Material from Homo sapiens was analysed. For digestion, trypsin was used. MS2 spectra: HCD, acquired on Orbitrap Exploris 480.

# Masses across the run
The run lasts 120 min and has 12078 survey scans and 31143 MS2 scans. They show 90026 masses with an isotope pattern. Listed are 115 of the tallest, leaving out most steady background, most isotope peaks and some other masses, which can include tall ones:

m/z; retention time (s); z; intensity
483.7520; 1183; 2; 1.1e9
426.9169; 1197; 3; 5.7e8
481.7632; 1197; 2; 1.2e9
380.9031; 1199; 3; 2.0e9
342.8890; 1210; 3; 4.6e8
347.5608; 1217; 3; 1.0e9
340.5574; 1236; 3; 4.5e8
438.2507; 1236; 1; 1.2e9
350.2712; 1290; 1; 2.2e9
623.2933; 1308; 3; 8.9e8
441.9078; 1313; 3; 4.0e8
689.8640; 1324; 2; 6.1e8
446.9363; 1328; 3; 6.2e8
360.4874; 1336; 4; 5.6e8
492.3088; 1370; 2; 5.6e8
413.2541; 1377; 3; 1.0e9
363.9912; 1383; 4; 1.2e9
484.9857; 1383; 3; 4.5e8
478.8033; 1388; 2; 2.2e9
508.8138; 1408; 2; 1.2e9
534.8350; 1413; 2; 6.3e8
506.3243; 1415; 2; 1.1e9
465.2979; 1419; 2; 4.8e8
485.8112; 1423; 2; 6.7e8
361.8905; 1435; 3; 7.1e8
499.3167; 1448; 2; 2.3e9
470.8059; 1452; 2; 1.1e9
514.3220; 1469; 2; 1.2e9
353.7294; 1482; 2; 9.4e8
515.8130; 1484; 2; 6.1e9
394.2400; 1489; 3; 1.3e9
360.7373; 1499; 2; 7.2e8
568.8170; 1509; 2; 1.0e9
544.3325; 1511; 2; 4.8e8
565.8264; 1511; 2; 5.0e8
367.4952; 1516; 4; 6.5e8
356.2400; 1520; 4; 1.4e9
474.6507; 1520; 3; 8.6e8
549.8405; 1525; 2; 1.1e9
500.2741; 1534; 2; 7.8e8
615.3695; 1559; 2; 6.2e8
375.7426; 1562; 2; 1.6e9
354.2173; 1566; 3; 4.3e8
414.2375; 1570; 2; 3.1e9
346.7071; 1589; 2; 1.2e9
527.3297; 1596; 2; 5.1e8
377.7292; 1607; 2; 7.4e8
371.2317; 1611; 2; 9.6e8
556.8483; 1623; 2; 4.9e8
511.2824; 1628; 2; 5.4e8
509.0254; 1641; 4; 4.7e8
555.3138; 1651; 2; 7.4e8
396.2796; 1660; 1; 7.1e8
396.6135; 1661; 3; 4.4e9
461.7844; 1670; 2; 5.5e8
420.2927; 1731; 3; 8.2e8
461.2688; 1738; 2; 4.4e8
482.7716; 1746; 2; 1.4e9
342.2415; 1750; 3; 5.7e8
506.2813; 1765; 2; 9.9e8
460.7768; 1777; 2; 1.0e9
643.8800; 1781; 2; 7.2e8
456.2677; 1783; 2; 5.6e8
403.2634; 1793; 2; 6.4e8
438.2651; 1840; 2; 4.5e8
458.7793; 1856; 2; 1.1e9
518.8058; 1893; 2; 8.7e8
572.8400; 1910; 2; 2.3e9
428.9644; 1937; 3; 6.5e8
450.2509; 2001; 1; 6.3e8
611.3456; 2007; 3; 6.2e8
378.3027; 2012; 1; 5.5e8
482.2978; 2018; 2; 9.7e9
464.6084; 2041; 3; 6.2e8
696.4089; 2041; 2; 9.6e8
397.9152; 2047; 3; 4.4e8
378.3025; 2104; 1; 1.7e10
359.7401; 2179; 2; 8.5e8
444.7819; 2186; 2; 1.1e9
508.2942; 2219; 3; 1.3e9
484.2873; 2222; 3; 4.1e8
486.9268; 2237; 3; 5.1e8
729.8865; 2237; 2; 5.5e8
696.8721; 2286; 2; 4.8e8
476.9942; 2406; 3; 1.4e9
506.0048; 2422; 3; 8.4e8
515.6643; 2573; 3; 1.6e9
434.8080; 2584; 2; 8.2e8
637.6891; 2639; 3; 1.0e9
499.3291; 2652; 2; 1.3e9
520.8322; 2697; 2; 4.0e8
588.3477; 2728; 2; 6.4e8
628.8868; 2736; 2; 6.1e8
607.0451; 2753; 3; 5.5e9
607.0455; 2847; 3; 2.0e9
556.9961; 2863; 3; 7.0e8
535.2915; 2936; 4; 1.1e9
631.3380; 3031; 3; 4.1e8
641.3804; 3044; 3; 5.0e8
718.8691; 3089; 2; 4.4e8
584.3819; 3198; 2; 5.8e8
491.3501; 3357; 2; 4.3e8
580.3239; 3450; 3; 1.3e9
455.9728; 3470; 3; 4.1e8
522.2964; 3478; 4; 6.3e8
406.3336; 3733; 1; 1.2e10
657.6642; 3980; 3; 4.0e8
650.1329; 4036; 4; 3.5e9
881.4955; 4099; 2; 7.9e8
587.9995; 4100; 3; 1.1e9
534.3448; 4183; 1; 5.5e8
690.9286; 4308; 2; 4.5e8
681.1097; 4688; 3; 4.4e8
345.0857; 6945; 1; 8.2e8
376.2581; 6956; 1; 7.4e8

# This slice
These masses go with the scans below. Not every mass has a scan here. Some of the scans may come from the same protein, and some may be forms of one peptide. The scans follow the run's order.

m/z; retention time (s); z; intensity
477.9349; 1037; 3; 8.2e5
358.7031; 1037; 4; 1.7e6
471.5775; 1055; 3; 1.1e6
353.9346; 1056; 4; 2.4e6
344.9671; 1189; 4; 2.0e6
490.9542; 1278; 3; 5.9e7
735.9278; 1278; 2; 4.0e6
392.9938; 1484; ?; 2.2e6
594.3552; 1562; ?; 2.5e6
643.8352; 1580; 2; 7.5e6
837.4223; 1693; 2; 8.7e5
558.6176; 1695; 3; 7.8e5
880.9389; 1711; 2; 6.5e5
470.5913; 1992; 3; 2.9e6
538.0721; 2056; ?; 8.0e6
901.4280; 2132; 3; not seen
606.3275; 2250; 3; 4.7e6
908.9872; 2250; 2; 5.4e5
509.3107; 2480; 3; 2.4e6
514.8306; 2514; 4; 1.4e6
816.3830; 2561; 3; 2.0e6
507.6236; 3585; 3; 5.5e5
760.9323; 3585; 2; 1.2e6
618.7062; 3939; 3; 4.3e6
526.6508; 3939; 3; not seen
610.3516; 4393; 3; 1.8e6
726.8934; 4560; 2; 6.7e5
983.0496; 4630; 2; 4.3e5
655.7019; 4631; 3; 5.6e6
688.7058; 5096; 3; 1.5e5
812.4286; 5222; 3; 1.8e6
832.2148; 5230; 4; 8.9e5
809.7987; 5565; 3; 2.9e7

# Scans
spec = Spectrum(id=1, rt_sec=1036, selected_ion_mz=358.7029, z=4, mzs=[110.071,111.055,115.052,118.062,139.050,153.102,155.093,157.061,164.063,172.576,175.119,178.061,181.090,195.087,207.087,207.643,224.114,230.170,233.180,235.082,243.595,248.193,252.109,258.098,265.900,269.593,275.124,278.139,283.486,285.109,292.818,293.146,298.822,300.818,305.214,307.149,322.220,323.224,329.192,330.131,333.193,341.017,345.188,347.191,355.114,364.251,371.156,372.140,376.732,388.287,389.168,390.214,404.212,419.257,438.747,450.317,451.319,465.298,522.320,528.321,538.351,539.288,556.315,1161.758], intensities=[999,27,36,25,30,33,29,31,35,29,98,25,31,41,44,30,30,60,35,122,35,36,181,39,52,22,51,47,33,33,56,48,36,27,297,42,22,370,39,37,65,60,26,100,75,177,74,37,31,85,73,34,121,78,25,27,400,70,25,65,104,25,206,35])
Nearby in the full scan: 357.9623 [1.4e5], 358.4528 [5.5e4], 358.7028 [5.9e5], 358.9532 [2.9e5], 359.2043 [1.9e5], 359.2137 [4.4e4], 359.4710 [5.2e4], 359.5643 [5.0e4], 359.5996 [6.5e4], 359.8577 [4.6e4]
Peptide matches:
- [TMTpro]-NHHNSSK[TMTpro] (confidence 0.99)
From: Filaggrin (FLG, P20930), a common contaminant
Peak annotations: 110.07 = Imm-H | 224.11 = internal HN-CO | 252.11 = internal HN | 275.12 = internal HH | 298.82 = b5 3+ | 305.21 = whole tag | 347.19 = b3 2+ | 389.17 = internal HHN | 404.21 = b4 2+ | 419.26 = b1 | 438.75 = y5 2+ | 451.32 = y1 | 528.32 = a2 | 538.35 = y2 | 539.29 = b2-NH3 | 556.32 = b2

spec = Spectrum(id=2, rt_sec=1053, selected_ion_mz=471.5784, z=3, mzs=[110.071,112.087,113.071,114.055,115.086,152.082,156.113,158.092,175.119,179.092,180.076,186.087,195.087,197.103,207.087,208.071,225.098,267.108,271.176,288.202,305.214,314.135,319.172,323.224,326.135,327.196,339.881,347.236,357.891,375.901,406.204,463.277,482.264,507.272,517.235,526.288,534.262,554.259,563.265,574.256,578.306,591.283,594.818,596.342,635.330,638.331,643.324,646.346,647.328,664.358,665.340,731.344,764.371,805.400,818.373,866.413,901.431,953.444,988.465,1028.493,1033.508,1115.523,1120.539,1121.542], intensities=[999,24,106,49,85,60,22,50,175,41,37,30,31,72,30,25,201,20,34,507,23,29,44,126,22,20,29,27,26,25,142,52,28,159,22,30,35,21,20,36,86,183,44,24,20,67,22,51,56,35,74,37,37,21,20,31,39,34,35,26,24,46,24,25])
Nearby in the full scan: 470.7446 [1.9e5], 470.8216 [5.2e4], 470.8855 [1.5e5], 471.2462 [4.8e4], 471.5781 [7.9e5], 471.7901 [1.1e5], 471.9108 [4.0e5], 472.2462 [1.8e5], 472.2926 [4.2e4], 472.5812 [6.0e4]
Peptide matches:
- [TMTpro]-SDASRGQSGSR picked at isotope +1 (confidence 0.99)
From: Filaggrin (FLG, P20930), a common contaminant
Peak annotations: 112.09 = Imm-R-NH3 | 158.09 = y1-NH3 | 175.12 = y1 | 305.21 = whole tag | 319.17 = y3 | 406.20 = y4 | 507.27 = b2 | 517.24 = y5-NH3 | 534.26 = y5 | 574.26 = y6-NH3 | 578.31 = b3 | 591.28 = y6 | 647.33 = b4-H2O | 665.34 = b4

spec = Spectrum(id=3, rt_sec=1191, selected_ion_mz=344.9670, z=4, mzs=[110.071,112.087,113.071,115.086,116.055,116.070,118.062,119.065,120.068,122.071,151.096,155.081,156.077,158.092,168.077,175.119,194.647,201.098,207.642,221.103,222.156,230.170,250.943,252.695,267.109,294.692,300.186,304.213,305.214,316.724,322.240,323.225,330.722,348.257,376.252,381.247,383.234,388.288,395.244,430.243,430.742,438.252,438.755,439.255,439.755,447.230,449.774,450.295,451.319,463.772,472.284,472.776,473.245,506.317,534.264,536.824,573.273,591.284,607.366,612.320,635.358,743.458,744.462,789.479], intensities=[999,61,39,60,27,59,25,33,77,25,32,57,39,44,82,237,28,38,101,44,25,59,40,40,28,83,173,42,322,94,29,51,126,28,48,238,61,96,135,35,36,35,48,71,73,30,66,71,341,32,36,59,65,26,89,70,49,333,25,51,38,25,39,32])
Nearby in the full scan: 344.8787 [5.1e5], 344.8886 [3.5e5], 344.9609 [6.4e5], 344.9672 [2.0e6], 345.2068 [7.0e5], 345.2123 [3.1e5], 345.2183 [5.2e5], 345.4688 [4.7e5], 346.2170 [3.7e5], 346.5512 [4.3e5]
Peptide matches: not identified

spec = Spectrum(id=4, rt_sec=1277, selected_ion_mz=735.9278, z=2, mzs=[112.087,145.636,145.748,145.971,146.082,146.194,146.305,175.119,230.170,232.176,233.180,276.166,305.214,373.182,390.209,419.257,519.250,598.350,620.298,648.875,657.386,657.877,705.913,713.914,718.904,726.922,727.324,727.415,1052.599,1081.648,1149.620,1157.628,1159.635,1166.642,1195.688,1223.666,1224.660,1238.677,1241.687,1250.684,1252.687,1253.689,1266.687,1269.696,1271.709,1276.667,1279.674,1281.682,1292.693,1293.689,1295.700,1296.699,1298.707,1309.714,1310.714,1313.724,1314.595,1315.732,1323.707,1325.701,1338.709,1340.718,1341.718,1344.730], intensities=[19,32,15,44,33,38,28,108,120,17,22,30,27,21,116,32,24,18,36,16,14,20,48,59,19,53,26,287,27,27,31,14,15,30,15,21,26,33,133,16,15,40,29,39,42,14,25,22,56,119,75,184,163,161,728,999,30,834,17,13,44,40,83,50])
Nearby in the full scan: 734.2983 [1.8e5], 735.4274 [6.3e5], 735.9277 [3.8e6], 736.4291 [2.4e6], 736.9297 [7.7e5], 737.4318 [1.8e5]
Peptide matches:
- [TMTpro]-NK[TMTpro]TENTR (confidence 0.90)
From: Filaggrin (FLG, P20930), a common contaminant
Peak annotations: 112.09 = Imm-R-NH3 | 175.12 = y1 | 276.17 = y2 | 305.21 = whole tag | 373.18 = y3-NH3 | 390.21 = y3 | 419.26 = b1 | 519.25 = y4 | 598.35 = b5 2+ | 620.30 = y5 | 648.88 = b6 2+ | 726.92 = precursor-H2O 2+ | 727.42 = precursor-NH3 2+ | 1052.60 = y6 | 1081.65 = b4 | 1195.69 = b5

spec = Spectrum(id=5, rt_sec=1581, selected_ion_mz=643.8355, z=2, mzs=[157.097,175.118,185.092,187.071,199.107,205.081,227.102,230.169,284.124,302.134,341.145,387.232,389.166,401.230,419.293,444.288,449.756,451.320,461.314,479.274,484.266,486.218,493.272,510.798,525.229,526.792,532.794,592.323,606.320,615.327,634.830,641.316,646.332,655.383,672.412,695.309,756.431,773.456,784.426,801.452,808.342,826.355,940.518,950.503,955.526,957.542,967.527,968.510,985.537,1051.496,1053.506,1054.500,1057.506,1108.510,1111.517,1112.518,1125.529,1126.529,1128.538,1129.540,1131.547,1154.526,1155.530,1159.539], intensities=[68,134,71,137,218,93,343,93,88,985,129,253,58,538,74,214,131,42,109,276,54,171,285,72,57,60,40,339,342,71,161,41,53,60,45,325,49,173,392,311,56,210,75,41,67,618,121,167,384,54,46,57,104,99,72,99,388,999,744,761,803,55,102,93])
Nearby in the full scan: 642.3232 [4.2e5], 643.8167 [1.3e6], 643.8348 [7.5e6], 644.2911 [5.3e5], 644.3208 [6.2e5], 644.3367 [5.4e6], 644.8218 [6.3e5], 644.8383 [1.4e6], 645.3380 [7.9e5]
Peptide matches:
- [TMTpro]-RPGGEPSPEG (confidence 0.99)
From: Fibronectin (FN1, P02751)
Peak annotations: 187.07 = y2-H2O | 205.08 = y2 | 284.12 = y3-H2O | 302.13 = y3 | 341.15 = internal PGGE | 389.17 = y4 | 401.23 = b5 2+ | 449.76 = b6 2+ | 461.31 = b1 | 484.27 = b7-H2O 2+ | 486.22 = y5 | 493.27 = b7 2+ | 525.23 = internal PGGEPS | 532.79 = b8-H2O 2+ | 606.32 = b9 2+ | 634.83 = precursor-H2O 2+ | 655.38 = b4-NH3 | 672.41 = b4 | 773.46 = a5 | 784.43 = b5-NH3 | 801.45 = b5 | 808.34 = y9-H2O | 826.36 = y9 | 957.54 = a7 | 967.53 = b7-H2O | 968.51 = b7-NH3 | 985.54 = b7

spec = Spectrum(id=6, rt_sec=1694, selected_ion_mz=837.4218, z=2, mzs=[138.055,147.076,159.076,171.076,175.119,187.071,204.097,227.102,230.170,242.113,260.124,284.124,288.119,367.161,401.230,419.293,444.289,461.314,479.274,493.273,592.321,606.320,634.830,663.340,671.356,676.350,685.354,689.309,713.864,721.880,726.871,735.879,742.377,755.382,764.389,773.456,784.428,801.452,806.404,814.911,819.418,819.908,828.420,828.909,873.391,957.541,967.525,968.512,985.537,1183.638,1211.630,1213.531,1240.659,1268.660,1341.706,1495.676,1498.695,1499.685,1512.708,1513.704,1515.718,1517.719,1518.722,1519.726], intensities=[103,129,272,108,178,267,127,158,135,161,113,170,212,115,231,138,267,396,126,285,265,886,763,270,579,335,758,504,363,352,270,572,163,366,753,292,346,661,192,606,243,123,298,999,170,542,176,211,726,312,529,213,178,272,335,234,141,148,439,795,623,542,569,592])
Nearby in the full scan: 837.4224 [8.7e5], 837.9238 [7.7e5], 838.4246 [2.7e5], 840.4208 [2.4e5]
Compared with scan 5, this peptide measures about 387.17 Da heavier. The peaks in common include that scan's b1, b5, b7, b7 2+ and b9 2+. Moved by the same mass: scan 5's y3 to 689.31 (y7 here), y5 to 873.39 (y9 here), y9 to 1213.53 (y13 here).
Peptide matches:
- [TMTpro]-RPGGEPSPEGTTGQ (confidence 0.99)
From: Fibronectin (FN1, P02751)
Peak annotations: 147.08 = y1 | 159.08 = internal GT | 187.07 = y2-NH3 | 204.10 = y2 | 227.10 = internal EP | 242.11 = internal GTT-H2O | 260.12 = internal GTT | 284.12 = internal GEP | 288.12 = y3-NH3 | 461.31 = b1 | 493.27 = b7 2+ | 606.32 = b9 2+ | 634.83 = b10 2+ | 676.35 = b11-H2O 2+ | 685.35 = b11 2+ | 689.31 = y7 | 726.87 = b12-H2O 2+ | 735.88 = b12 2+ | 755.38 = b13-H2O 2+ | 764.39 = b13 2+ | 773.46 = a5 | 784.43 = b5-NH3 | 801.45 = b5 | 828.42 = precursor-H2O 2+ | 828.91 = precursor-NH3 2+ | 873.39 = y9 | 957.54 = a7 | 967.53 = b7-H2O | 968.51 = b7-NH3 | 985.54 = b7 | 1183.64 = a9 | 1211.63 = b9 | 1213.53 = y13 | 1240.66 = a10 | 1268.66 = b10

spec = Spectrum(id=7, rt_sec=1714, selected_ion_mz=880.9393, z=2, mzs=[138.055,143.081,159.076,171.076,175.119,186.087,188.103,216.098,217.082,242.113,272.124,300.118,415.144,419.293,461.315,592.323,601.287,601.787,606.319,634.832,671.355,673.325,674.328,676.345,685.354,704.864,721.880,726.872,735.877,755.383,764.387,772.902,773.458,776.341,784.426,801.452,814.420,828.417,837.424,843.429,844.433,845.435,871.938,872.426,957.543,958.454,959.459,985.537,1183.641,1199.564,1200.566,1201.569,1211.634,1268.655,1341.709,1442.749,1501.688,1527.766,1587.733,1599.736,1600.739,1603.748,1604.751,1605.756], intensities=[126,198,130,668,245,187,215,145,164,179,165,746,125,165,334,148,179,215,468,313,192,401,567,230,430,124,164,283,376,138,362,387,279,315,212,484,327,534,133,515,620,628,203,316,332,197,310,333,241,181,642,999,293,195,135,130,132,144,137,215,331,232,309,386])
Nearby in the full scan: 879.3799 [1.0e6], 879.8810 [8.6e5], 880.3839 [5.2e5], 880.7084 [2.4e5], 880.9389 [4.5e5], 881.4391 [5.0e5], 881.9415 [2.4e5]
Against scan 6, this peptide measures about 87.04 Da heavier. Shared peaks include that scan's b7, b9, b9 2+, b10, b10 2+, b11 2+, b12 2+ and b13 2+. Shifted by that mass: scan 6's y7 to 776.34 (y8 here).
Peptide matches:
- [TMTpro]-RPGGEPSPEGTTGQS (confidence 0.99)
From: Fibronectin (FN1, P02751)
Peak annotations: 216.10 = y2-H2O | 217.08 = y2-NH3 | 461.32 = b1 | 606.32 = b9 2+ | 634.83 = b10 2+ | 676.35 = b11-H2O 2+ | 685.35 = b11 2+ | 726.87 = b12-H2O 2+ | 735.88 = b12 2+ | 755.38 = b13-H2O 2+ | 764.39 = b13 2+ | 773.46 = a5 | 776.34 = y8 | 784.43 = b5-NH3 | 801.45 = b5 | 828.42 = b14 2+ | 871.94 = precursor-H2O 2+ | 872.43 = precursor-NH3 2+ | 957.54 = a7 | 985.54 = b7 | 1183.64 = a9 | 1211.63 = b9 | 1268.66 = b10 | 1527.77 = b13

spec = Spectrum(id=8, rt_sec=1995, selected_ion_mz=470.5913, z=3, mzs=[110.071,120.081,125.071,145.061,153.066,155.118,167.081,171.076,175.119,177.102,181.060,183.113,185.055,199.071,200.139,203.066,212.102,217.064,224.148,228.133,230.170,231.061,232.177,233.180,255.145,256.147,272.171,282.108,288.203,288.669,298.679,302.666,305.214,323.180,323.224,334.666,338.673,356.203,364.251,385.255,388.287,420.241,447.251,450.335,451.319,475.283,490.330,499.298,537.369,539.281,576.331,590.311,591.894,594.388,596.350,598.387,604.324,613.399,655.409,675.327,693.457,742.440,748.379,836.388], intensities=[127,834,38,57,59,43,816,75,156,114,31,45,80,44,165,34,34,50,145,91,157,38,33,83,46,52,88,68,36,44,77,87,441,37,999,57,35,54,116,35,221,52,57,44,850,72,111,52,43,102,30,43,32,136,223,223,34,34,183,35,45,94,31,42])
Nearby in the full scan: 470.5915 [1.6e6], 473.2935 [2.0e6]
Peptide matches:
- [TMTpro]-M[Oxidation]SESGFK[TMTpro] (confidence 0.99)
From: Fibronectin (FN1, P02751)
Peak annotations: 120.08 = Imm-F | 305.21 = whole tag | 451.32 = y1 | 475.28 = b2-CH4SO | 539.28 = b2 | 598.39 = y2 | 604.32 = b3-CH4SO | 655.41 = y3 | 742.44 = y4 | 748.38 = b5-CH4SO

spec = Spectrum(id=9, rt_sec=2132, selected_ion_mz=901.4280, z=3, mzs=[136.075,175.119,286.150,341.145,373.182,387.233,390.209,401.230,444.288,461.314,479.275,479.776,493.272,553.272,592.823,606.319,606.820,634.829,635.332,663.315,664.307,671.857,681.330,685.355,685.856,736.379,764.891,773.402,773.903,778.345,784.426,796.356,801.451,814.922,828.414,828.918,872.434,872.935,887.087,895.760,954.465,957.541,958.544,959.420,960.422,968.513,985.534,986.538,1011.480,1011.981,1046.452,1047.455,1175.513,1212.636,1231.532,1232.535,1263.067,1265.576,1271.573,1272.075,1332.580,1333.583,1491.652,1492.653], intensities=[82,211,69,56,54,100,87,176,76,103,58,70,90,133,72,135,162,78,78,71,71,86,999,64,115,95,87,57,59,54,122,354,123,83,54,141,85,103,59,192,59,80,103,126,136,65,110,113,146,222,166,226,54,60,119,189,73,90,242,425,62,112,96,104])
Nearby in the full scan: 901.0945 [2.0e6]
Peptide matches:
- [TMTpro]-RPGGEPSPEGTTGQSYN[Deamidated]QYSQR picked at isotope +1 (confidence 0.85)
From: Fibronectin (FN1, P02751)
Peak annotations: 136.08 = Imm-Y | 175.12 = y1 | 286.15 = y2-NH3 | 341.15 = internal PGGE | 373.18 = y3-NH3 | 390.21 = y3 | 401.23 = b5 2+ | 461.31 = b1 | 493.27 = b7 2+ | 553.27 = y4 | 606.32 = b9 2+ | 606.82 = b9 2+ isotope | 634.83 = b10 2+ | 635.33 = b10 2+ isotope | 663.32 = y5-H2O | 664.31 = y5-NH3 | 681.33 = y5 | 685.36 = b11 2+ | 685.86 = b11 2+ isotope | 778.35 = y6-H2O | 784.43 = b5-NH3 | 796.36 = y6 | 801.45 = b5 | 828.41 = b14 2+ | 828.92 = b14 2+ isotope | 957.54 = a7 | 958.54 = a7 isotope | 959.42 = y7 | 960.42 = y7 isotope | 968.51 = b7-NH3 | 985.53 = b7 | 986.54 = b7 isotope | 1046.45 = y8 | 1047.46 = y8 isotope | 1231.53 = y10 | 1232.54 = y10 isotope | 1332.58 = y11 | 1333.58 = y11 isotope

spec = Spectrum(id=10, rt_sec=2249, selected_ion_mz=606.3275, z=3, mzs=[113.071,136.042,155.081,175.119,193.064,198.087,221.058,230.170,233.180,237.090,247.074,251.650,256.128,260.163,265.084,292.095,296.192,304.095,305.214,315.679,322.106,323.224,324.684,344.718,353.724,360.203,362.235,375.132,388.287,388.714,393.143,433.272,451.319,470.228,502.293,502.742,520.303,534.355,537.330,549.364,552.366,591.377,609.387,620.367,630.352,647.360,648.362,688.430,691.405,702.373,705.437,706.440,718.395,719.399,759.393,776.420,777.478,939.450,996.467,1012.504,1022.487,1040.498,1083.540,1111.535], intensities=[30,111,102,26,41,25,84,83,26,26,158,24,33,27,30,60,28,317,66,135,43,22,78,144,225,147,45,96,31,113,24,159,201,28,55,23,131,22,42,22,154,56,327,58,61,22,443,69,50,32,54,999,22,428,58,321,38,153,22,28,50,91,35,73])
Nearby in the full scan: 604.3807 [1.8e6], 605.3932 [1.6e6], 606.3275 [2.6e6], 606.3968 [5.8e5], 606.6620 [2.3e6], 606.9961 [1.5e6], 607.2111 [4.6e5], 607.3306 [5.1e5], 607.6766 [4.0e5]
Peptide matches:
- [TMTpro]-GASQAGM[Dioxidation]TAPGTK[TMTpro] (confidence 0.90)
From: Calponin-1 (CNN1, P51911)
Peak annotations: 155.08 = internal PG | 193.06 = internal GM[Dioxidation]-CO | 221.06 = internal GM[Dioxidation] | 237.09 = internal M[Dioxidation]T-CO | 247.07 = internal M[Dioxidation]T-H2O | 256.13 = internal PGT | 265.08 = internal M[Dioxidation]T | 292.10 = internal AGM[Dioxidation] | 296.19 = y3-H2O 2+ | 304.10 = internal GM[Dioxidation]T-H2O | 305.21 = whole tag | 322.11 = internal GM[Dioxidation]T | 344.72 = y4-H2O 2+ | 353.72 = y4 2+ | 362.24 = b1 | 393.14 = internal AGM[Dioxidation]T | 433.27 = b2 | 451.32 = y1 | 502.29 = b3-H2O | 520.30 = b3 | 534.36 = y2-H2O | 552.37 = y2 | 591.38 = y3-H2O | 609.39 = y3 | 620.37 = a4 | 630.35 = b4-H2O | 648.36 = b4 | 688.43 = y4-H2O | 691.41 = a5 | 702.37 = b5-NH3 | 706.44 = y4 | 719.40 = b5 | 759.39 = b6-NH3 | 776.42 = b6 | 777.48 = y5 | 939.45 = b7 | 1012.50 = a8 | 1022.49 = b8-H2O | 1040.50 = b8 | 1083.54 = a9 | 1111.54 = b9

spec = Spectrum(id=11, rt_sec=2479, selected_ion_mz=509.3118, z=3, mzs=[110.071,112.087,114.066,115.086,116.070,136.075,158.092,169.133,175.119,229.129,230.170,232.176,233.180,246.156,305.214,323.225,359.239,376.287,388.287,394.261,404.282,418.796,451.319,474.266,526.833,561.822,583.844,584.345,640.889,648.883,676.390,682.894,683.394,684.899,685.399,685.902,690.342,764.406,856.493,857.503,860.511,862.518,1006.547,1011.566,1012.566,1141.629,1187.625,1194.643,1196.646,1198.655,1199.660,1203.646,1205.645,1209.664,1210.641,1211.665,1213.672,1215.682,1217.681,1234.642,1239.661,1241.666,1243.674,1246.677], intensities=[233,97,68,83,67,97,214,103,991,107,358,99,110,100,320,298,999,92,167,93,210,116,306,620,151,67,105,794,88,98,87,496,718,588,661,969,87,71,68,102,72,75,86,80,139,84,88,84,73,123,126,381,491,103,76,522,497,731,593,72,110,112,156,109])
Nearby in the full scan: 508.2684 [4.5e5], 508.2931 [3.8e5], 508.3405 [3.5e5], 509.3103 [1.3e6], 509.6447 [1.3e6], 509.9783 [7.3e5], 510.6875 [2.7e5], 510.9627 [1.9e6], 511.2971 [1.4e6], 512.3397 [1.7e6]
Peptide matches:
- [TMTpro]-VK[TMTpro]TDDIAR (confidence 0.99)
From: Protein FAM98B (FAM98B, Q52LJ0)
Peak annotations: 112.09 = Imm-R-NH3 | 158.09 = y1-NH3 | 175.12 = y1 | 229.13 = y2-NH3 | 246.16 = y2 | 305.21 = whole tag | 359.24 = y3 | 376.29 = a1 | 404.28 = b1 | 418.80 = b2 2+ | 474.27 = y4 | 526.83 = b4 2+ | 561.82 = y7 2+ | 584.35 = b5 2+ | 640.89 = b6 2+ | 690.34 = y6 | 764.41 = internal K[TMTpro]TDD

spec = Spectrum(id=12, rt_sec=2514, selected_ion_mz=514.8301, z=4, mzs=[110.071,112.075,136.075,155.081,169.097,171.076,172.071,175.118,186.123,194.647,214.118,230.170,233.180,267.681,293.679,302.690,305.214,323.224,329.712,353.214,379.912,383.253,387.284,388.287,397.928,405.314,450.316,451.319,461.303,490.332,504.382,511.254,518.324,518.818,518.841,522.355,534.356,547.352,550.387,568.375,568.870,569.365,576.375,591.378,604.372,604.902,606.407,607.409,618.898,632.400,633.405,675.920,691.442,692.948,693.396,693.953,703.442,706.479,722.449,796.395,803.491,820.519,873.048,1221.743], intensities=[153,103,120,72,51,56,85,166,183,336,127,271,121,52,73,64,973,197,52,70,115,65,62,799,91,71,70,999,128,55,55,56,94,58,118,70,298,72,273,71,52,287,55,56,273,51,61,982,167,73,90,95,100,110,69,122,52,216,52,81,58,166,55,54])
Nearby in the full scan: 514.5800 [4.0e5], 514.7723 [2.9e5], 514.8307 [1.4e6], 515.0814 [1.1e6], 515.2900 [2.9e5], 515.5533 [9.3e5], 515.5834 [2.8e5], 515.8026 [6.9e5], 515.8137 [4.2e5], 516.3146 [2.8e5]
Peptide matches:
- TK[TMTpro]GNK[TMTpro]VNVGVK[TMTpro] (confidence 0.99)
From: Calponin-1 (CNN1, P51911)
Peak annotations: 267.68 = b2 2+ | 305.21 = whole tag | 353.21 = b4 2+ | 379.91 = b5 3+ | 451.32 = y1 | 534.36 = b2 | 550.39 = y2 | 569.37 = b5 2+ | 591.38 = b3 | 604.37 = internal K[TMTpro]GN | 607.41 = y3 | 618.90 = b6 2+ | 675.92 = b7 2+ | 703.44 = internal GNK[TMTpro]V | 706.48 = y4 | 820.52 = y5

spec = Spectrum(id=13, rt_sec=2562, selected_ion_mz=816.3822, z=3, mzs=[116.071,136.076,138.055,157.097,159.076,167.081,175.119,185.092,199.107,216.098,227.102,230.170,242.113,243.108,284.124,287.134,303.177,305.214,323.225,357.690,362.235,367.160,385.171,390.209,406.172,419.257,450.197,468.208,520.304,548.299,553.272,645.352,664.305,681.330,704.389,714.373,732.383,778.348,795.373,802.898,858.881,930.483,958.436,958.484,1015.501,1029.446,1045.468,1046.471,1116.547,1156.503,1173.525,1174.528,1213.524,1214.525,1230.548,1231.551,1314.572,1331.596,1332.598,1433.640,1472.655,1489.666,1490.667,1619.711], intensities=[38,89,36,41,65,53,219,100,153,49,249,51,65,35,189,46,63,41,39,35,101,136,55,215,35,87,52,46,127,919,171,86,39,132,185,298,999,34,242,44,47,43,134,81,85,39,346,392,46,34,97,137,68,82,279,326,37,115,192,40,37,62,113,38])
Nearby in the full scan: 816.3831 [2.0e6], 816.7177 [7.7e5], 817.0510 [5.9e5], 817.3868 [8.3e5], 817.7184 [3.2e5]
Peptide matches:
- [TMTpro]-GGEPSPEGTTGQSYNQYSQR (confidence 0.99)
From: Fibronectin (FN1, P02751)
Peak annotations: 136.08 = Imm-Y | 157.10 = internal PS-CO | 159.08 = internal GT | 167.08 = internal PS-H2O | 175.12 = y1 | 185.09 = internal PS | 199.11 = internal EP-CO | 216.10 = internal QS | 227.10 = internal EP | 243.11 = internal NQ | 284.12 = internal GEP | 287.13 = internal TGQ | 303.18 = y2 | 305.21 = whole tag | 362.24 = b1 | 385.17 = internal PEGT | 390.21 = y3 | 406.17 = internal YNQ | 419.26 = b2 | 468.21 = internal PSPEG | 520.30 = a3 | 548.30 = b3 | 553.27 = y4 | 645.35 = b4 | 664.31 = y5-NH3 | 681.33 = y5 | 704.39 = a5 | 714.37 = b5-H2O | 732.38 = b5 | 778.35 = y6-NH3 | 795.37 = y6 | 930.48 = a7 | 958.44 = y7 | 958.48 = b7 | 1015.50 = b8 | 1045.47 = y8 | 1046.47 = y8 isotope | 1116.55 = b9 | 1156.50 = y9-NH3 | 1173.53 = y9 | 1174.53 = y9 isotope | 1213.52 = y10-NH3 | 1214.53 = y10-NH3 isotope | 1230.55 = y10 | 1231.55 = y10 isotope | 1314.57 = y11-NH3 | 1331.60 = y11 | 1489.67 = y13

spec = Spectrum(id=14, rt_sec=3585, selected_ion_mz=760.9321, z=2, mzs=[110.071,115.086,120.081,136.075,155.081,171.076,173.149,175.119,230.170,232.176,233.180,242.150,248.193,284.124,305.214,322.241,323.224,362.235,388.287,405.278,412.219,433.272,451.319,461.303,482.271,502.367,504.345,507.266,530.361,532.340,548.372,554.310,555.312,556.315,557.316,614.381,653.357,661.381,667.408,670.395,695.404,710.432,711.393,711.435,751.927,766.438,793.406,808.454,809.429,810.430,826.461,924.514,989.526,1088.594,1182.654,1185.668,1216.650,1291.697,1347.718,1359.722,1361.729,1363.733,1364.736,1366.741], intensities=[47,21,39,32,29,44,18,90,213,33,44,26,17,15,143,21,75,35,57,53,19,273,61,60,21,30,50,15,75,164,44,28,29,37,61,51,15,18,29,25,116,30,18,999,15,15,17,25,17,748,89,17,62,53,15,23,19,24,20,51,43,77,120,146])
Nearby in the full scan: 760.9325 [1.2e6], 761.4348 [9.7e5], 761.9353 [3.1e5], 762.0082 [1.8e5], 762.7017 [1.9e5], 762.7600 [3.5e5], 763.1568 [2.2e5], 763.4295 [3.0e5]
Peptide matches:
- [TMTpro]-QVYDPK[TMTpro]Y (confidence 0.99)
From: Calponin-1 (CNN1, P51911) (or a close relative)
Peak annotations: 136.08 = Imm-Y | 305.21 = whole tag | 405.28 = a1 | 433.27 = b1 | 502.37 = internal PK[TMTpro]-CO | 504.35 = a2 | 530.36 = internal PK[TMTpro] | 532.34 = b2 | 614.38 = y2 | 667.41 = a3 | 670.40 = b6 2+ | 695.40 = b3 | 711.44 = y3 | 751.93 = precursor-H2O 2+ | 793.41 = b4-NH3 | 808.45 = y4-H2O | 809.43 = y4-NH3 | 810.43 = b4 | 826.46 = y4 | 989.53 = y5 | 1088.59 = y6

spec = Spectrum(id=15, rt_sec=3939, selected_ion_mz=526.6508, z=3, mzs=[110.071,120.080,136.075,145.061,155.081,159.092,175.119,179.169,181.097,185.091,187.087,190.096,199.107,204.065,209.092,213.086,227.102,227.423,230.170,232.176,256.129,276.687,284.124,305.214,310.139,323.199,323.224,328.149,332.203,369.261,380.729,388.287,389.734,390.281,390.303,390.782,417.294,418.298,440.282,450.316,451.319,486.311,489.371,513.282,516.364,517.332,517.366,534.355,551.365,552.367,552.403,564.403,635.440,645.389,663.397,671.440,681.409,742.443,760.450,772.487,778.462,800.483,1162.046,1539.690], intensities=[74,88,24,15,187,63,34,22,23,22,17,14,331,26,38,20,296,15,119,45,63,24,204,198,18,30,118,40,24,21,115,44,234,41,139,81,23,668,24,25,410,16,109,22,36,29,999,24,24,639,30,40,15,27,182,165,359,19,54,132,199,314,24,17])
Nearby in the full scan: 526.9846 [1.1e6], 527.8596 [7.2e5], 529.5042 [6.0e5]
Peptide matches:
- [TMTpro]-LVPGEPETK[TMTpro] (confidence 0.99)
From: Sushi domain-containing protein 5 (SUSD5, O60279)
Peak annotations: 155.08 = internal PG | 199.11 = internal EP-CO | 209.09 = internal EP-H2O | 227.10 = internal EP | 276.69 = y2 2+ | 284.12 = internal PGE | 305.21 = whole tag | 310.14 = internal PET-H2O | 328.15 = internal PET | 332.20 = y3-H2O 2+ | 380.73 = y4-H2O 2+ | 389.73 = y4 2+ | 390.30 = a1 | 418.30 = b1 | 451.32 = y1 | 489.37 = a2 | 517.37 = b2 | 534.36 = y2-H2O | 552.37 = y2 | 663.40 = y3-H2O | 671.44 = b4 | 681.41 = y3 | 760.45 = y4-H2O | 772.49 = a5 | 778.46 = y4 | 800.48 = b5

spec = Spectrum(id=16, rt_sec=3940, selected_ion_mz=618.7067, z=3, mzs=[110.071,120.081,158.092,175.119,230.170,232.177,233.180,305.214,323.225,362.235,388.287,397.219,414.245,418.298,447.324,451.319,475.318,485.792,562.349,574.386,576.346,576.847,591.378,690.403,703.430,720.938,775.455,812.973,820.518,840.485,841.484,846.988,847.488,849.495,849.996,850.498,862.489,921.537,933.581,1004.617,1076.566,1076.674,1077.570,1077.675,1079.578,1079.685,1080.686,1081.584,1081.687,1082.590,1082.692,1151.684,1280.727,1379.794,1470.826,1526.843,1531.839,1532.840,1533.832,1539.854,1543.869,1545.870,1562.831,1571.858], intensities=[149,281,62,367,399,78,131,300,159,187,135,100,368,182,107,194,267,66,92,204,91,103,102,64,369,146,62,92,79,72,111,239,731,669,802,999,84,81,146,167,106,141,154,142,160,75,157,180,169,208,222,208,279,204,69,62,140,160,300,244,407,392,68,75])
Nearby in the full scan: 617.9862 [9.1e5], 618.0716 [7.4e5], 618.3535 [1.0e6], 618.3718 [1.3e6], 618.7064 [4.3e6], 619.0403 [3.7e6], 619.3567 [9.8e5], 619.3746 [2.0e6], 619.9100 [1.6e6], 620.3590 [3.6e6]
Peptide matches:
- [TMTpro]-GIVEFASK[TMTpro]PAAR (confidence 0.99)
From: Splicing factor, proline- and glutamine-rich (SFPQ, P23246)
Peak annotations: 120.08 = Imm-F | 158.09 = y1-NH3 | 175.12 = y1 | 305.21 = whole tag | 362.24 = b1 | 397.22 = y4-NH3 | 414.25 = y4 | 447.32 = a2 | 475.32 = b2 | 574.39 = b3 | 576.35 = y8 2+ | 576.85 = y8 2+ isotope | 591.38 = internal ASK[TMTpro] | 690.40 = y10 2+ | 703.43 = b4 | 720.94 = b8 2+ | 850.50 = b5 | 921.54 = b6 | 933.58 = y6 | 1004.62 = y7 | 1151.68 = y8 | 1280.73 = y9 | 1379.79 = y10

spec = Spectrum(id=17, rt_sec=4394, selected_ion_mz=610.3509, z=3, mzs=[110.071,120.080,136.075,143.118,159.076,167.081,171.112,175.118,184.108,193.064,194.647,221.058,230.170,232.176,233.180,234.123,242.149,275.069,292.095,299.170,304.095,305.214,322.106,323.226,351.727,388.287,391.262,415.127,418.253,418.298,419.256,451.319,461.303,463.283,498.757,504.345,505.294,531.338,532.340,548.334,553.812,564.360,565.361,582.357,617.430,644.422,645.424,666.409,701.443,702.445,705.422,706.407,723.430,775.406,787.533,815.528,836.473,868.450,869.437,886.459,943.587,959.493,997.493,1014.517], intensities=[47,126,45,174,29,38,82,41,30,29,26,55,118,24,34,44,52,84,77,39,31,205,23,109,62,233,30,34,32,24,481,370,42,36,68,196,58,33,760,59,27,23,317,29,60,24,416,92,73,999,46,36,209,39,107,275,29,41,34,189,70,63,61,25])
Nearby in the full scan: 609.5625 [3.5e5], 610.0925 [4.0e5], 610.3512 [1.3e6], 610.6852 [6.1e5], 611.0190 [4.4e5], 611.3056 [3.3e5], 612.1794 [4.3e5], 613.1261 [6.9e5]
Peptide matches:
- [TMTpro]-NIIGLQM[Dioxidation]GTNK[TMTpro] (confidence 0.90)
From: Calponin-1 (CNN1, P51911)
Peak annotations: 143.12 = internal IG-CO | 159.08 = internal GT | 171.11 = internal IG | 193.06 = internal M[Dioxidation]G-CO | 221.06 = internal M[Dioxidation]G | 242.15 = internal LQ | 292.10 = internal QM[Dioxidation] | 299.17 = internal GLQ | 304.10 = internal M[Dioxidation]GT-H2O | 305.21 = whole tag | 322.11 = internal M[Dioxidation]GT | 391.26 = a1 | 419.26 = b1 | 451.32 = y1 | 498.76 = y6-H2O 2+ | 504.35 = a2 | 532.34 = b2 | 548.33 = y2-NH3 | 565.36 = y2 | 617.43 = a3 | 645.42 = b3 | 666.41 = y3 | 702.45 = b4 | 705.42 = y4-H2O | 706.41 = y4-NH3 | 723.43 = y4 | 787.53 = a5 | 815.53 = b5 | 868.45 = y5-H2O | 869.44 = y5-NH3 | 886.46 = y5 | 943.59 = b6 | 997.49 = y6-NH3 | 1014.52 = y6

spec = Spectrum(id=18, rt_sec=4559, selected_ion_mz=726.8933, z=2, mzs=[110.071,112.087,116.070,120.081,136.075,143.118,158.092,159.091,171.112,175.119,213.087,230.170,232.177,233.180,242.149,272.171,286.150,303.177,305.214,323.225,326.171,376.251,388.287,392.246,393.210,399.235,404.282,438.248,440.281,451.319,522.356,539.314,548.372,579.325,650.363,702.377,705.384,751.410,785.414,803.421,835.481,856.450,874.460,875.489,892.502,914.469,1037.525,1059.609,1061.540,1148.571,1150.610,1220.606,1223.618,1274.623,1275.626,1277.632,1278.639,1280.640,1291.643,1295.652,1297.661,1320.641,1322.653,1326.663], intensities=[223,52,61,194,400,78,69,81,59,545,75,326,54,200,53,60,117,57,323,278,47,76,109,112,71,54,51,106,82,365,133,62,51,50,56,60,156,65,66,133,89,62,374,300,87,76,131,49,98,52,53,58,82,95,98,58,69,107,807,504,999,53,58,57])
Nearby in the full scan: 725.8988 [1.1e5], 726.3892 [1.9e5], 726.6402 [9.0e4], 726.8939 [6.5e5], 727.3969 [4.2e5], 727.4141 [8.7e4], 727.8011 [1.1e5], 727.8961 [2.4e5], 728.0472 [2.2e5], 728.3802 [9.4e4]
Peptide matches:
- [TMTpro]-SFYTAYLQR (confidence 0.99)
From: Sulfhydryl oxidase 1 (QSOX1, O00391)
Peak annotations: 112.09 = Imm-R-NH3 | 120.08 = Imm-F | 136.08 = Imm-Y | 158.09 = y1-NH3 | 175.12 = y1 | 286.15 = y2-NH3 | 303.18 = y2 | 305.21 = whole tag | 392.25 = b1 | 399.24 = y3-NH3 | 539.31 = b2 | 579.33 = y4 | 650.36 = y5 | 702.38 = b3 | 751.41 = y6 | 785.41 = b4-H2O | 803.42 = b4 | 856.45 = b5-H2O | 874.46 = b5 | 914.47 = y7 | 1037.53 = b6 | 1061.54 = y8 | 1150.61 = b7
Apparently also in the isolation window: [TMTpro]-GAGTGGLGLAVEGPSEAK[TMTpro], 3+, precursor 727.08. Ions: 451.32 = y1 | 522.36 = y2 | 705.38 = b6 | 835.48 = y5 | 875.49 = b8 | 892.50 = y6 | 1059.61 = b10

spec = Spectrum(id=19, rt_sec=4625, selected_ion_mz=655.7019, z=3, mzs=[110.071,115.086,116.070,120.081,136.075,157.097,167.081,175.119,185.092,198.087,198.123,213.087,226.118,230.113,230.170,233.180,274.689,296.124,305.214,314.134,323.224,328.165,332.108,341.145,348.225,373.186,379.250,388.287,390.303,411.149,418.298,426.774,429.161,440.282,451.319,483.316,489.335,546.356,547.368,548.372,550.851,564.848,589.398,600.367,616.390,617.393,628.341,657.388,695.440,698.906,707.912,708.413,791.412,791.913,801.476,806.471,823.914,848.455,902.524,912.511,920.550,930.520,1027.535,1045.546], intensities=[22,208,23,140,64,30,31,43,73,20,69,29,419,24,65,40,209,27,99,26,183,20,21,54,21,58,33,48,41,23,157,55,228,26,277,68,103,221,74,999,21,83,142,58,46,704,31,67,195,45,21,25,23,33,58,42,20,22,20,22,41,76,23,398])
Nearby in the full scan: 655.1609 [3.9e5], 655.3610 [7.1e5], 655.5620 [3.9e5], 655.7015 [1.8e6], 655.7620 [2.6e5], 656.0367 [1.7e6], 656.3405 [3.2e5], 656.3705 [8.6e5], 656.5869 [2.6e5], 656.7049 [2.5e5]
Peptide matches:
- [TMTpro]-LAGAPSEDPQFPK[TMTpro] (confidence 0.99)
From: Sulfhydryl oxidase 1 (QSOX1, O00391)
Peak annotations: 120.08 = Imm-F | 157.10 = internal PS-CO | 167.08 = internal PS-H2O | 185.09 = internal PS | 198.12 = internal PQ-CO | 213.09 = internal DP | 226.12 = internal PQ | 274.69 = y2 2+ | 296.12 = internal PSE-H2O | 305.21 = whole tag | 314.13 = internal PSE | 332.11 = internal SED | 341.15 = internal DPQ | 348.23 = y3 2+ | 373.19 = internal PQF | 390.30 = a1 | 418.30 = b1 | 429.16 = internal PSED | 451.32 = y1 | 489.34 = b2 | 546.36 = b3 | 548.37 = y2 | 589.40 = a4 | 617.39 = b4 | 695.44 = y3 | 801.48 = b6 | 806.47 = y4-NH3 | 902.52 = a7 | 912.51 = b7-H2O | 920.55 = y5 | 930.52 = b7 | 1027.54 = b8-H2O | 1045.55 = b8

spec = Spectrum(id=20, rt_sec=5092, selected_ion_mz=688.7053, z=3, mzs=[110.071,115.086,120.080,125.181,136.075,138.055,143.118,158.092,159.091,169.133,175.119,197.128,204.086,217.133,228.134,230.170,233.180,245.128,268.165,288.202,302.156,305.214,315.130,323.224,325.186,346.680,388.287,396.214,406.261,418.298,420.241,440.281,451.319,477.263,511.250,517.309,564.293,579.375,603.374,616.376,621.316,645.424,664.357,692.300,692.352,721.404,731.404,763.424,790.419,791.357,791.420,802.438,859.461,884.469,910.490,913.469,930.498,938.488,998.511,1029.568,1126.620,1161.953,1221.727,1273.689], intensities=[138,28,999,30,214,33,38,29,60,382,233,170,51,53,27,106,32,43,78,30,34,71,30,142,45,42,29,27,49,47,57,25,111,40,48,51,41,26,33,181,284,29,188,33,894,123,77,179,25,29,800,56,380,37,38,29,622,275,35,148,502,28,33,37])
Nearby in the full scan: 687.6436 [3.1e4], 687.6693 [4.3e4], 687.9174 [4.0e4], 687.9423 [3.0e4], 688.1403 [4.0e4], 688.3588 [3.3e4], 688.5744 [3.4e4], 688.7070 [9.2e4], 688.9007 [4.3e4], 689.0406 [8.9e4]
Peptide matches:
- [TMTpro]-N[Deamidated]GSGAVFPVAGADVQTLR (confidence 0.99)
From: Sulfhydryl oxidase 1 (QSOX1, O00391)
Peak annotations: 120.08 = Imm-F | 158.09 = y1-NH3 | 169.13 = internal PV-CO | 175.12 = y1 | 197.13 = internal PV | 217.13 = internal FP-CO | 228.13 = internal VQ | 245.13 = internal FP | 268.17 = internal PVA | 288.20 = y2 | 305.21 = whole tag | 315.13 = internal AGAD | 325.19 = internal PVAG | 420.24 = b1 | 477.26 = b2 | 511.25 = internal PVAGAD | 517.31 = y4 | 564.29 = b3 | 616.38 = y5 | 621.32 = b4 | 664.36 = a5 | 692.35 = b5 | 731.40 = y6 | 763.42 = a6 | 791.42 = b6 | 802.44 = y7 | 859.46 = y8 | 910.49 = a7 | 913.47 = y9-NH3 | 930.50 = y9 | 938.49 = b7 | 1029.57 = y10 | 1126.62 = y11 | 1273.69 = y12

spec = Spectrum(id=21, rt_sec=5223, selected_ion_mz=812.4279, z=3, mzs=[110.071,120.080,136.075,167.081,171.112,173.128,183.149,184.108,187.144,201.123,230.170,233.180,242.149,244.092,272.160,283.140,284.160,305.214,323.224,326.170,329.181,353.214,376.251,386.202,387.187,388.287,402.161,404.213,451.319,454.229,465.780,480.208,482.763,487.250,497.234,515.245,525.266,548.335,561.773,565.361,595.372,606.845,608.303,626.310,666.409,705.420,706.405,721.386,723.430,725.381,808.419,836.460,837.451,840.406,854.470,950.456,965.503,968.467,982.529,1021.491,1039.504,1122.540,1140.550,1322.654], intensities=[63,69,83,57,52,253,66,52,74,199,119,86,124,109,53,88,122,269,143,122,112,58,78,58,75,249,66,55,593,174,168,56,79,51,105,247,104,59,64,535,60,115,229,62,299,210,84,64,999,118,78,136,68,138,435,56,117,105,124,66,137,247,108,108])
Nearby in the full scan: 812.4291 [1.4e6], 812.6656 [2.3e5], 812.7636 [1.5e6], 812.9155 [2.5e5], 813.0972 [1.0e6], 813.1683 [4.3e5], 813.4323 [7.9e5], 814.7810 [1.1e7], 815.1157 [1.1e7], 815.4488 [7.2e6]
Peptide matches:
- LGTDQPLDQATISLQMGTNK[TMTpro] (confidence 0.99)
From: Calponin-1 (CNN1, P51911)
Peak annotations: 171.11 = b2 | 173.13 = internal IS-CO | 201.12 = internal IS | 242.15 = internal LQ | 244.09 = internal DQ | 272.16 = b3 | 305.21 = whole tag | 326.17 = internal PLD | 329.18 = internal SLQ | 353.21 = y4-H2O 2+ | 387.19 = b4 | 402.16 = internal GTDQ | 451.32 = y1 | 454.23 = internal DQPL | 482.76 = y6-H2O 2+ | 487.25 = a5 | 497.23 = b5-H2O | 515.25 = b5 | 525.27 = internal PLDQA | 548.34 = y2-NH3 | 565.36 = y2 | 626.31 = internal PLDQAT | 666.41 = y3 | 705.42 = y4-H2O | 706.41 = y4-NH3 | 723.43 = y4 | 725.38 = b7 | 836.46 = y5-H2O | 837.45 = y5-NH3 | 840.41 = b8 | 854.47 = y5 | 950.46 = b9-H2O | 965.50 = y6-NH3 | 968.47 = b9 | 982.53 = y6 | 1021.49 = b10-H2O | 1039.50 = b10 | 1122.54 = b11-H2O | 1140.55 = b11 | 1322.65 = b13-H2O

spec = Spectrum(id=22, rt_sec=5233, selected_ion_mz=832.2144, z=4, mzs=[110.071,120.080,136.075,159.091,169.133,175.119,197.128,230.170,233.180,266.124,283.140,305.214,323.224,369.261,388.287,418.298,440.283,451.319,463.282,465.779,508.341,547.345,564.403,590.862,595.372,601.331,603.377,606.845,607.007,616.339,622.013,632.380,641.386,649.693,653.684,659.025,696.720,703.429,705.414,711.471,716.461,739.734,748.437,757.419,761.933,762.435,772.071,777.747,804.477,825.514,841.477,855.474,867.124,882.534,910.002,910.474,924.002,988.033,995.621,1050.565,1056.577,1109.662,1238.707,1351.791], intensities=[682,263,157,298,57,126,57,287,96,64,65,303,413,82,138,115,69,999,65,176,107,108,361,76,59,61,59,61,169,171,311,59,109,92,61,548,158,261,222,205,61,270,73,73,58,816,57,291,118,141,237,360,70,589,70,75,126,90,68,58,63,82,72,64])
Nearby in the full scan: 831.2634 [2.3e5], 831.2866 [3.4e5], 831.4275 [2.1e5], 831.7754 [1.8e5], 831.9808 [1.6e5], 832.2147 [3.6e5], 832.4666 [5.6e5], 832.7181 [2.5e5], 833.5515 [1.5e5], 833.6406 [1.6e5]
Peptide matches:
- [TMTpro]-K[TMTpro]INESTQNWHQLENIGNFIK[TMTpro] (confidence 0.99)
From: Calponin-1 (CNN1, P51911)
Peak annotations: 110.07 = Imm-H | 120.08 = Imm-F | 159.09 = Imm-W | 266.12 = internal HQ | 305.21 = whole tag | 369.26 = b1 2+ | 451.32 = y1 | 547.35 = b4 2+ | 564.40 = y2 | 590.86 = b5 2+ | 616.34 = b10 3+ | 632.38 = b6-H2O 2+ | 641.39 = b6 2+ | 659.03 = b11 3+ | 696.72 = b12 3+ | 705.41 = b7 2+ | 711.47 = y3 | 739.73 = b13 3+ | 762.44 = b8 2+ | 777.75 = b14 3+ | 825.51 = y4 | 855.47 = b9 2+ | 882.53 = y5 | 924.00 = b10 2+ | 988.03 = b11 2+ | 995.62 = y6 | 1109.66 = y7 | 1238.71 = y8 | 1351.79 = y9

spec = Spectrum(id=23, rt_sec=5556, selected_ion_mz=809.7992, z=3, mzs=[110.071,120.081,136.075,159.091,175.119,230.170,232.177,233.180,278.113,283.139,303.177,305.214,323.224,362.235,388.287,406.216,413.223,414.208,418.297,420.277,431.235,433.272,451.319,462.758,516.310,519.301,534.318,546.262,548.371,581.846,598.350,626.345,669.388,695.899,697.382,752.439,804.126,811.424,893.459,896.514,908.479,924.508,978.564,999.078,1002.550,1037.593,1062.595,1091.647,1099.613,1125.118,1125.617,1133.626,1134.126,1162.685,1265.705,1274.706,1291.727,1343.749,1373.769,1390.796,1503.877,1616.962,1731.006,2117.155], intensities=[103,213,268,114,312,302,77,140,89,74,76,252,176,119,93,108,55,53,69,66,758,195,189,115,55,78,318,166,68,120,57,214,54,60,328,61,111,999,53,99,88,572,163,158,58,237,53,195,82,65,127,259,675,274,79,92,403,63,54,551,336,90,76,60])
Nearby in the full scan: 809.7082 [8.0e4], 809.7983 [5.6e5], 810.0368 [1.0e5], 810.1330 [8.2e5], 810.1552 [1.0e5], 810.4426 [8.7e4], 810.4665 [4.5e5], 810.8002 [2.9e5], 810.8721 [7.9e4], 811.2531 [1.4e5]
Peptide matches: not identified

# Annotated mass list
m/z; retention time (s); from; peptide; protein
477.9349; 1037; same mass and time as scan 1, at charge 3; [TMTpro]-NHHNSSK[TMTpro]; FLG, a contaminant
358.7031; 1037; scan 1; [TMTpro]-NHHNSSK[TMTpro]; FLG, a contaminant
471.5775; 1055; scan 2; [TMTpro]-SDASRGQSGSR picked at isotope +1; FLG, a contaminant
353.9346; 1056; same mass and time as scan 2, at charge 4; [TMTpro]-SDASRGQSGSR picked at isotope +1; FLG, a contaminant
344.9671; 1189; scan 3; unknown; -
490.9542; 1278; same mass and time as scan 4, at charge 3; [TMTpro]-NK[TMTpro]TENTR; FLG, a contaminant
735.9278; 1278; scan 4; [TMTpro]-NK[TMTpro]TENTR; FLG, a contaminant
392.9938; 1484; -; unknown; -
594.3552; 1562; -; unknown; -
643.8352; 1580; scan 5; [TMTpro]-RPGGEPSPEG; FN1
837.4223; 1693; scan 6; [TMTpro]-RPGGEPSPEGTTGQ; FN1
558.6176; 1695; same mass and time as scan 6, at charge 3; [TMTpro]-RPGGEPSPEGTTGQ; FN1
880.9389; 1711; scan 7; [TMTpro]-RPGGEPSPEGTTGQS; FN1
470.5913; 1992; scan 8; [TMTpro]-M[Oxidation]SESGFK[TMTpro]; FN1
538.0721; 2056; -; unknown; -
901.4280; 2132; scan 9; [TMTpro]-RPGGEPSPEGTTGQSYN[Deamidated]QYSQR picked at isotope +1; FN1
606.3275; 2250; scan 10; [TMTpro]-GASQAGM[Dioxidation]TAPGTK[TMTpro]; CNN1
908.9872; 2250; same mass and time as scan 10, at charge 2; [TMTpro]-GASQAGM[Dioxidation]TAPGTK[TMTpro]; CNN1
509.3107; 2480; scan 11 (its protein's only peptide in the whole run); [TMTpro]-VK[TMTpro]TDDIAR; FAM98B (rests on one peptide)
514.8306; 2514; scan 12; TK[TMTpro]GNK[TMTpro]VNVGVK[TMTpro]; CNN1
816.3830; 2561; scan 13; [TMTpro]-GGEPSPEGTTGQSYNQYSQR; FN1
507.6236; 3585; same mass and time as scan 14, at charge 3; [TMTpro]-QVYDPK[TMTpro]Y; CNN1 (or a close relative)
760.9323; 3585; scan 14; [TMTpro]-QVYDPK[TMTpro]Y; CNN1 (or a close relative)
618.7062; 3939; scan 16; [TMTpro]-GIVEFASK[TMTpro]PAAR; SFPQ
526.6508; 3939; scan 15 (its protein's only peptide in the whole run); [TMTpro]-LVPGEPETK[TMTpro]; SUSD5 (rests on one peptide)
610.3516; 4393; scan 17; [TMTpro]-NIIGLQM[Dioxidation]GTNK[TMTpro]; CNN1
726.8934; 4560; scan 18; [TMTpro]-SFYTAYLQR; QSOX1
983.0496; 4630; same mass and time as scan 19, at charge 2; [TMTpro]-LAGAPSEDPQFPK[TMTpro]; QSOX1
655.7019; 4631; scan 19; [TMTpro]-LAGAPSEDPQFPK[TMTpro]; QSOX1
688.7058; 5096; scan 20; [TMTpro]-N[Deamidated]GSGAVFPVAGADVQTLR; QSOX1
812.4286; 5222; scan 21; LGTDQPLDQATISLQMGTNK[TMTpro]; CNN1
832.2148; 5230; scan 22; [TMTpro]-K[TMTpro]INESTQNWHQLENIGNFIK[TMTpro]; CNN1
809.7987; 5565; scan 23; unknown; -

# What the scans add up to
- Scans 1, 2 and 4: 3 peptides of Filaggrin (FLG, P20930), a common contaminant. These scans cover residues 176-182, 186-192 and 880-890 of its 4061 residues.
- Scans 5, 6, 7, 8, 9 and 13: 6 peptides of Fibronectin (FN1, P02751). These scans cover residues 2315-2321 and 2426-2447 of its 2477 residues.
- Scans 10, 12, 14, 17, 21 and 22: 6 peptides of Calponin-1 (CNN1, P51911). These scans cover residues 74-93, 133-143, 162-172, 193-225 and 266-272 of its 297 residues. 1 of the peptides could also come from a close relative.
- Scans 18, 19 and 20: 3 peptides of Sulfhydryl oxidase 1 (QSOX1, O00391). These scans cover residues 130-147, 257-265 and 488-500 of its 747 residues.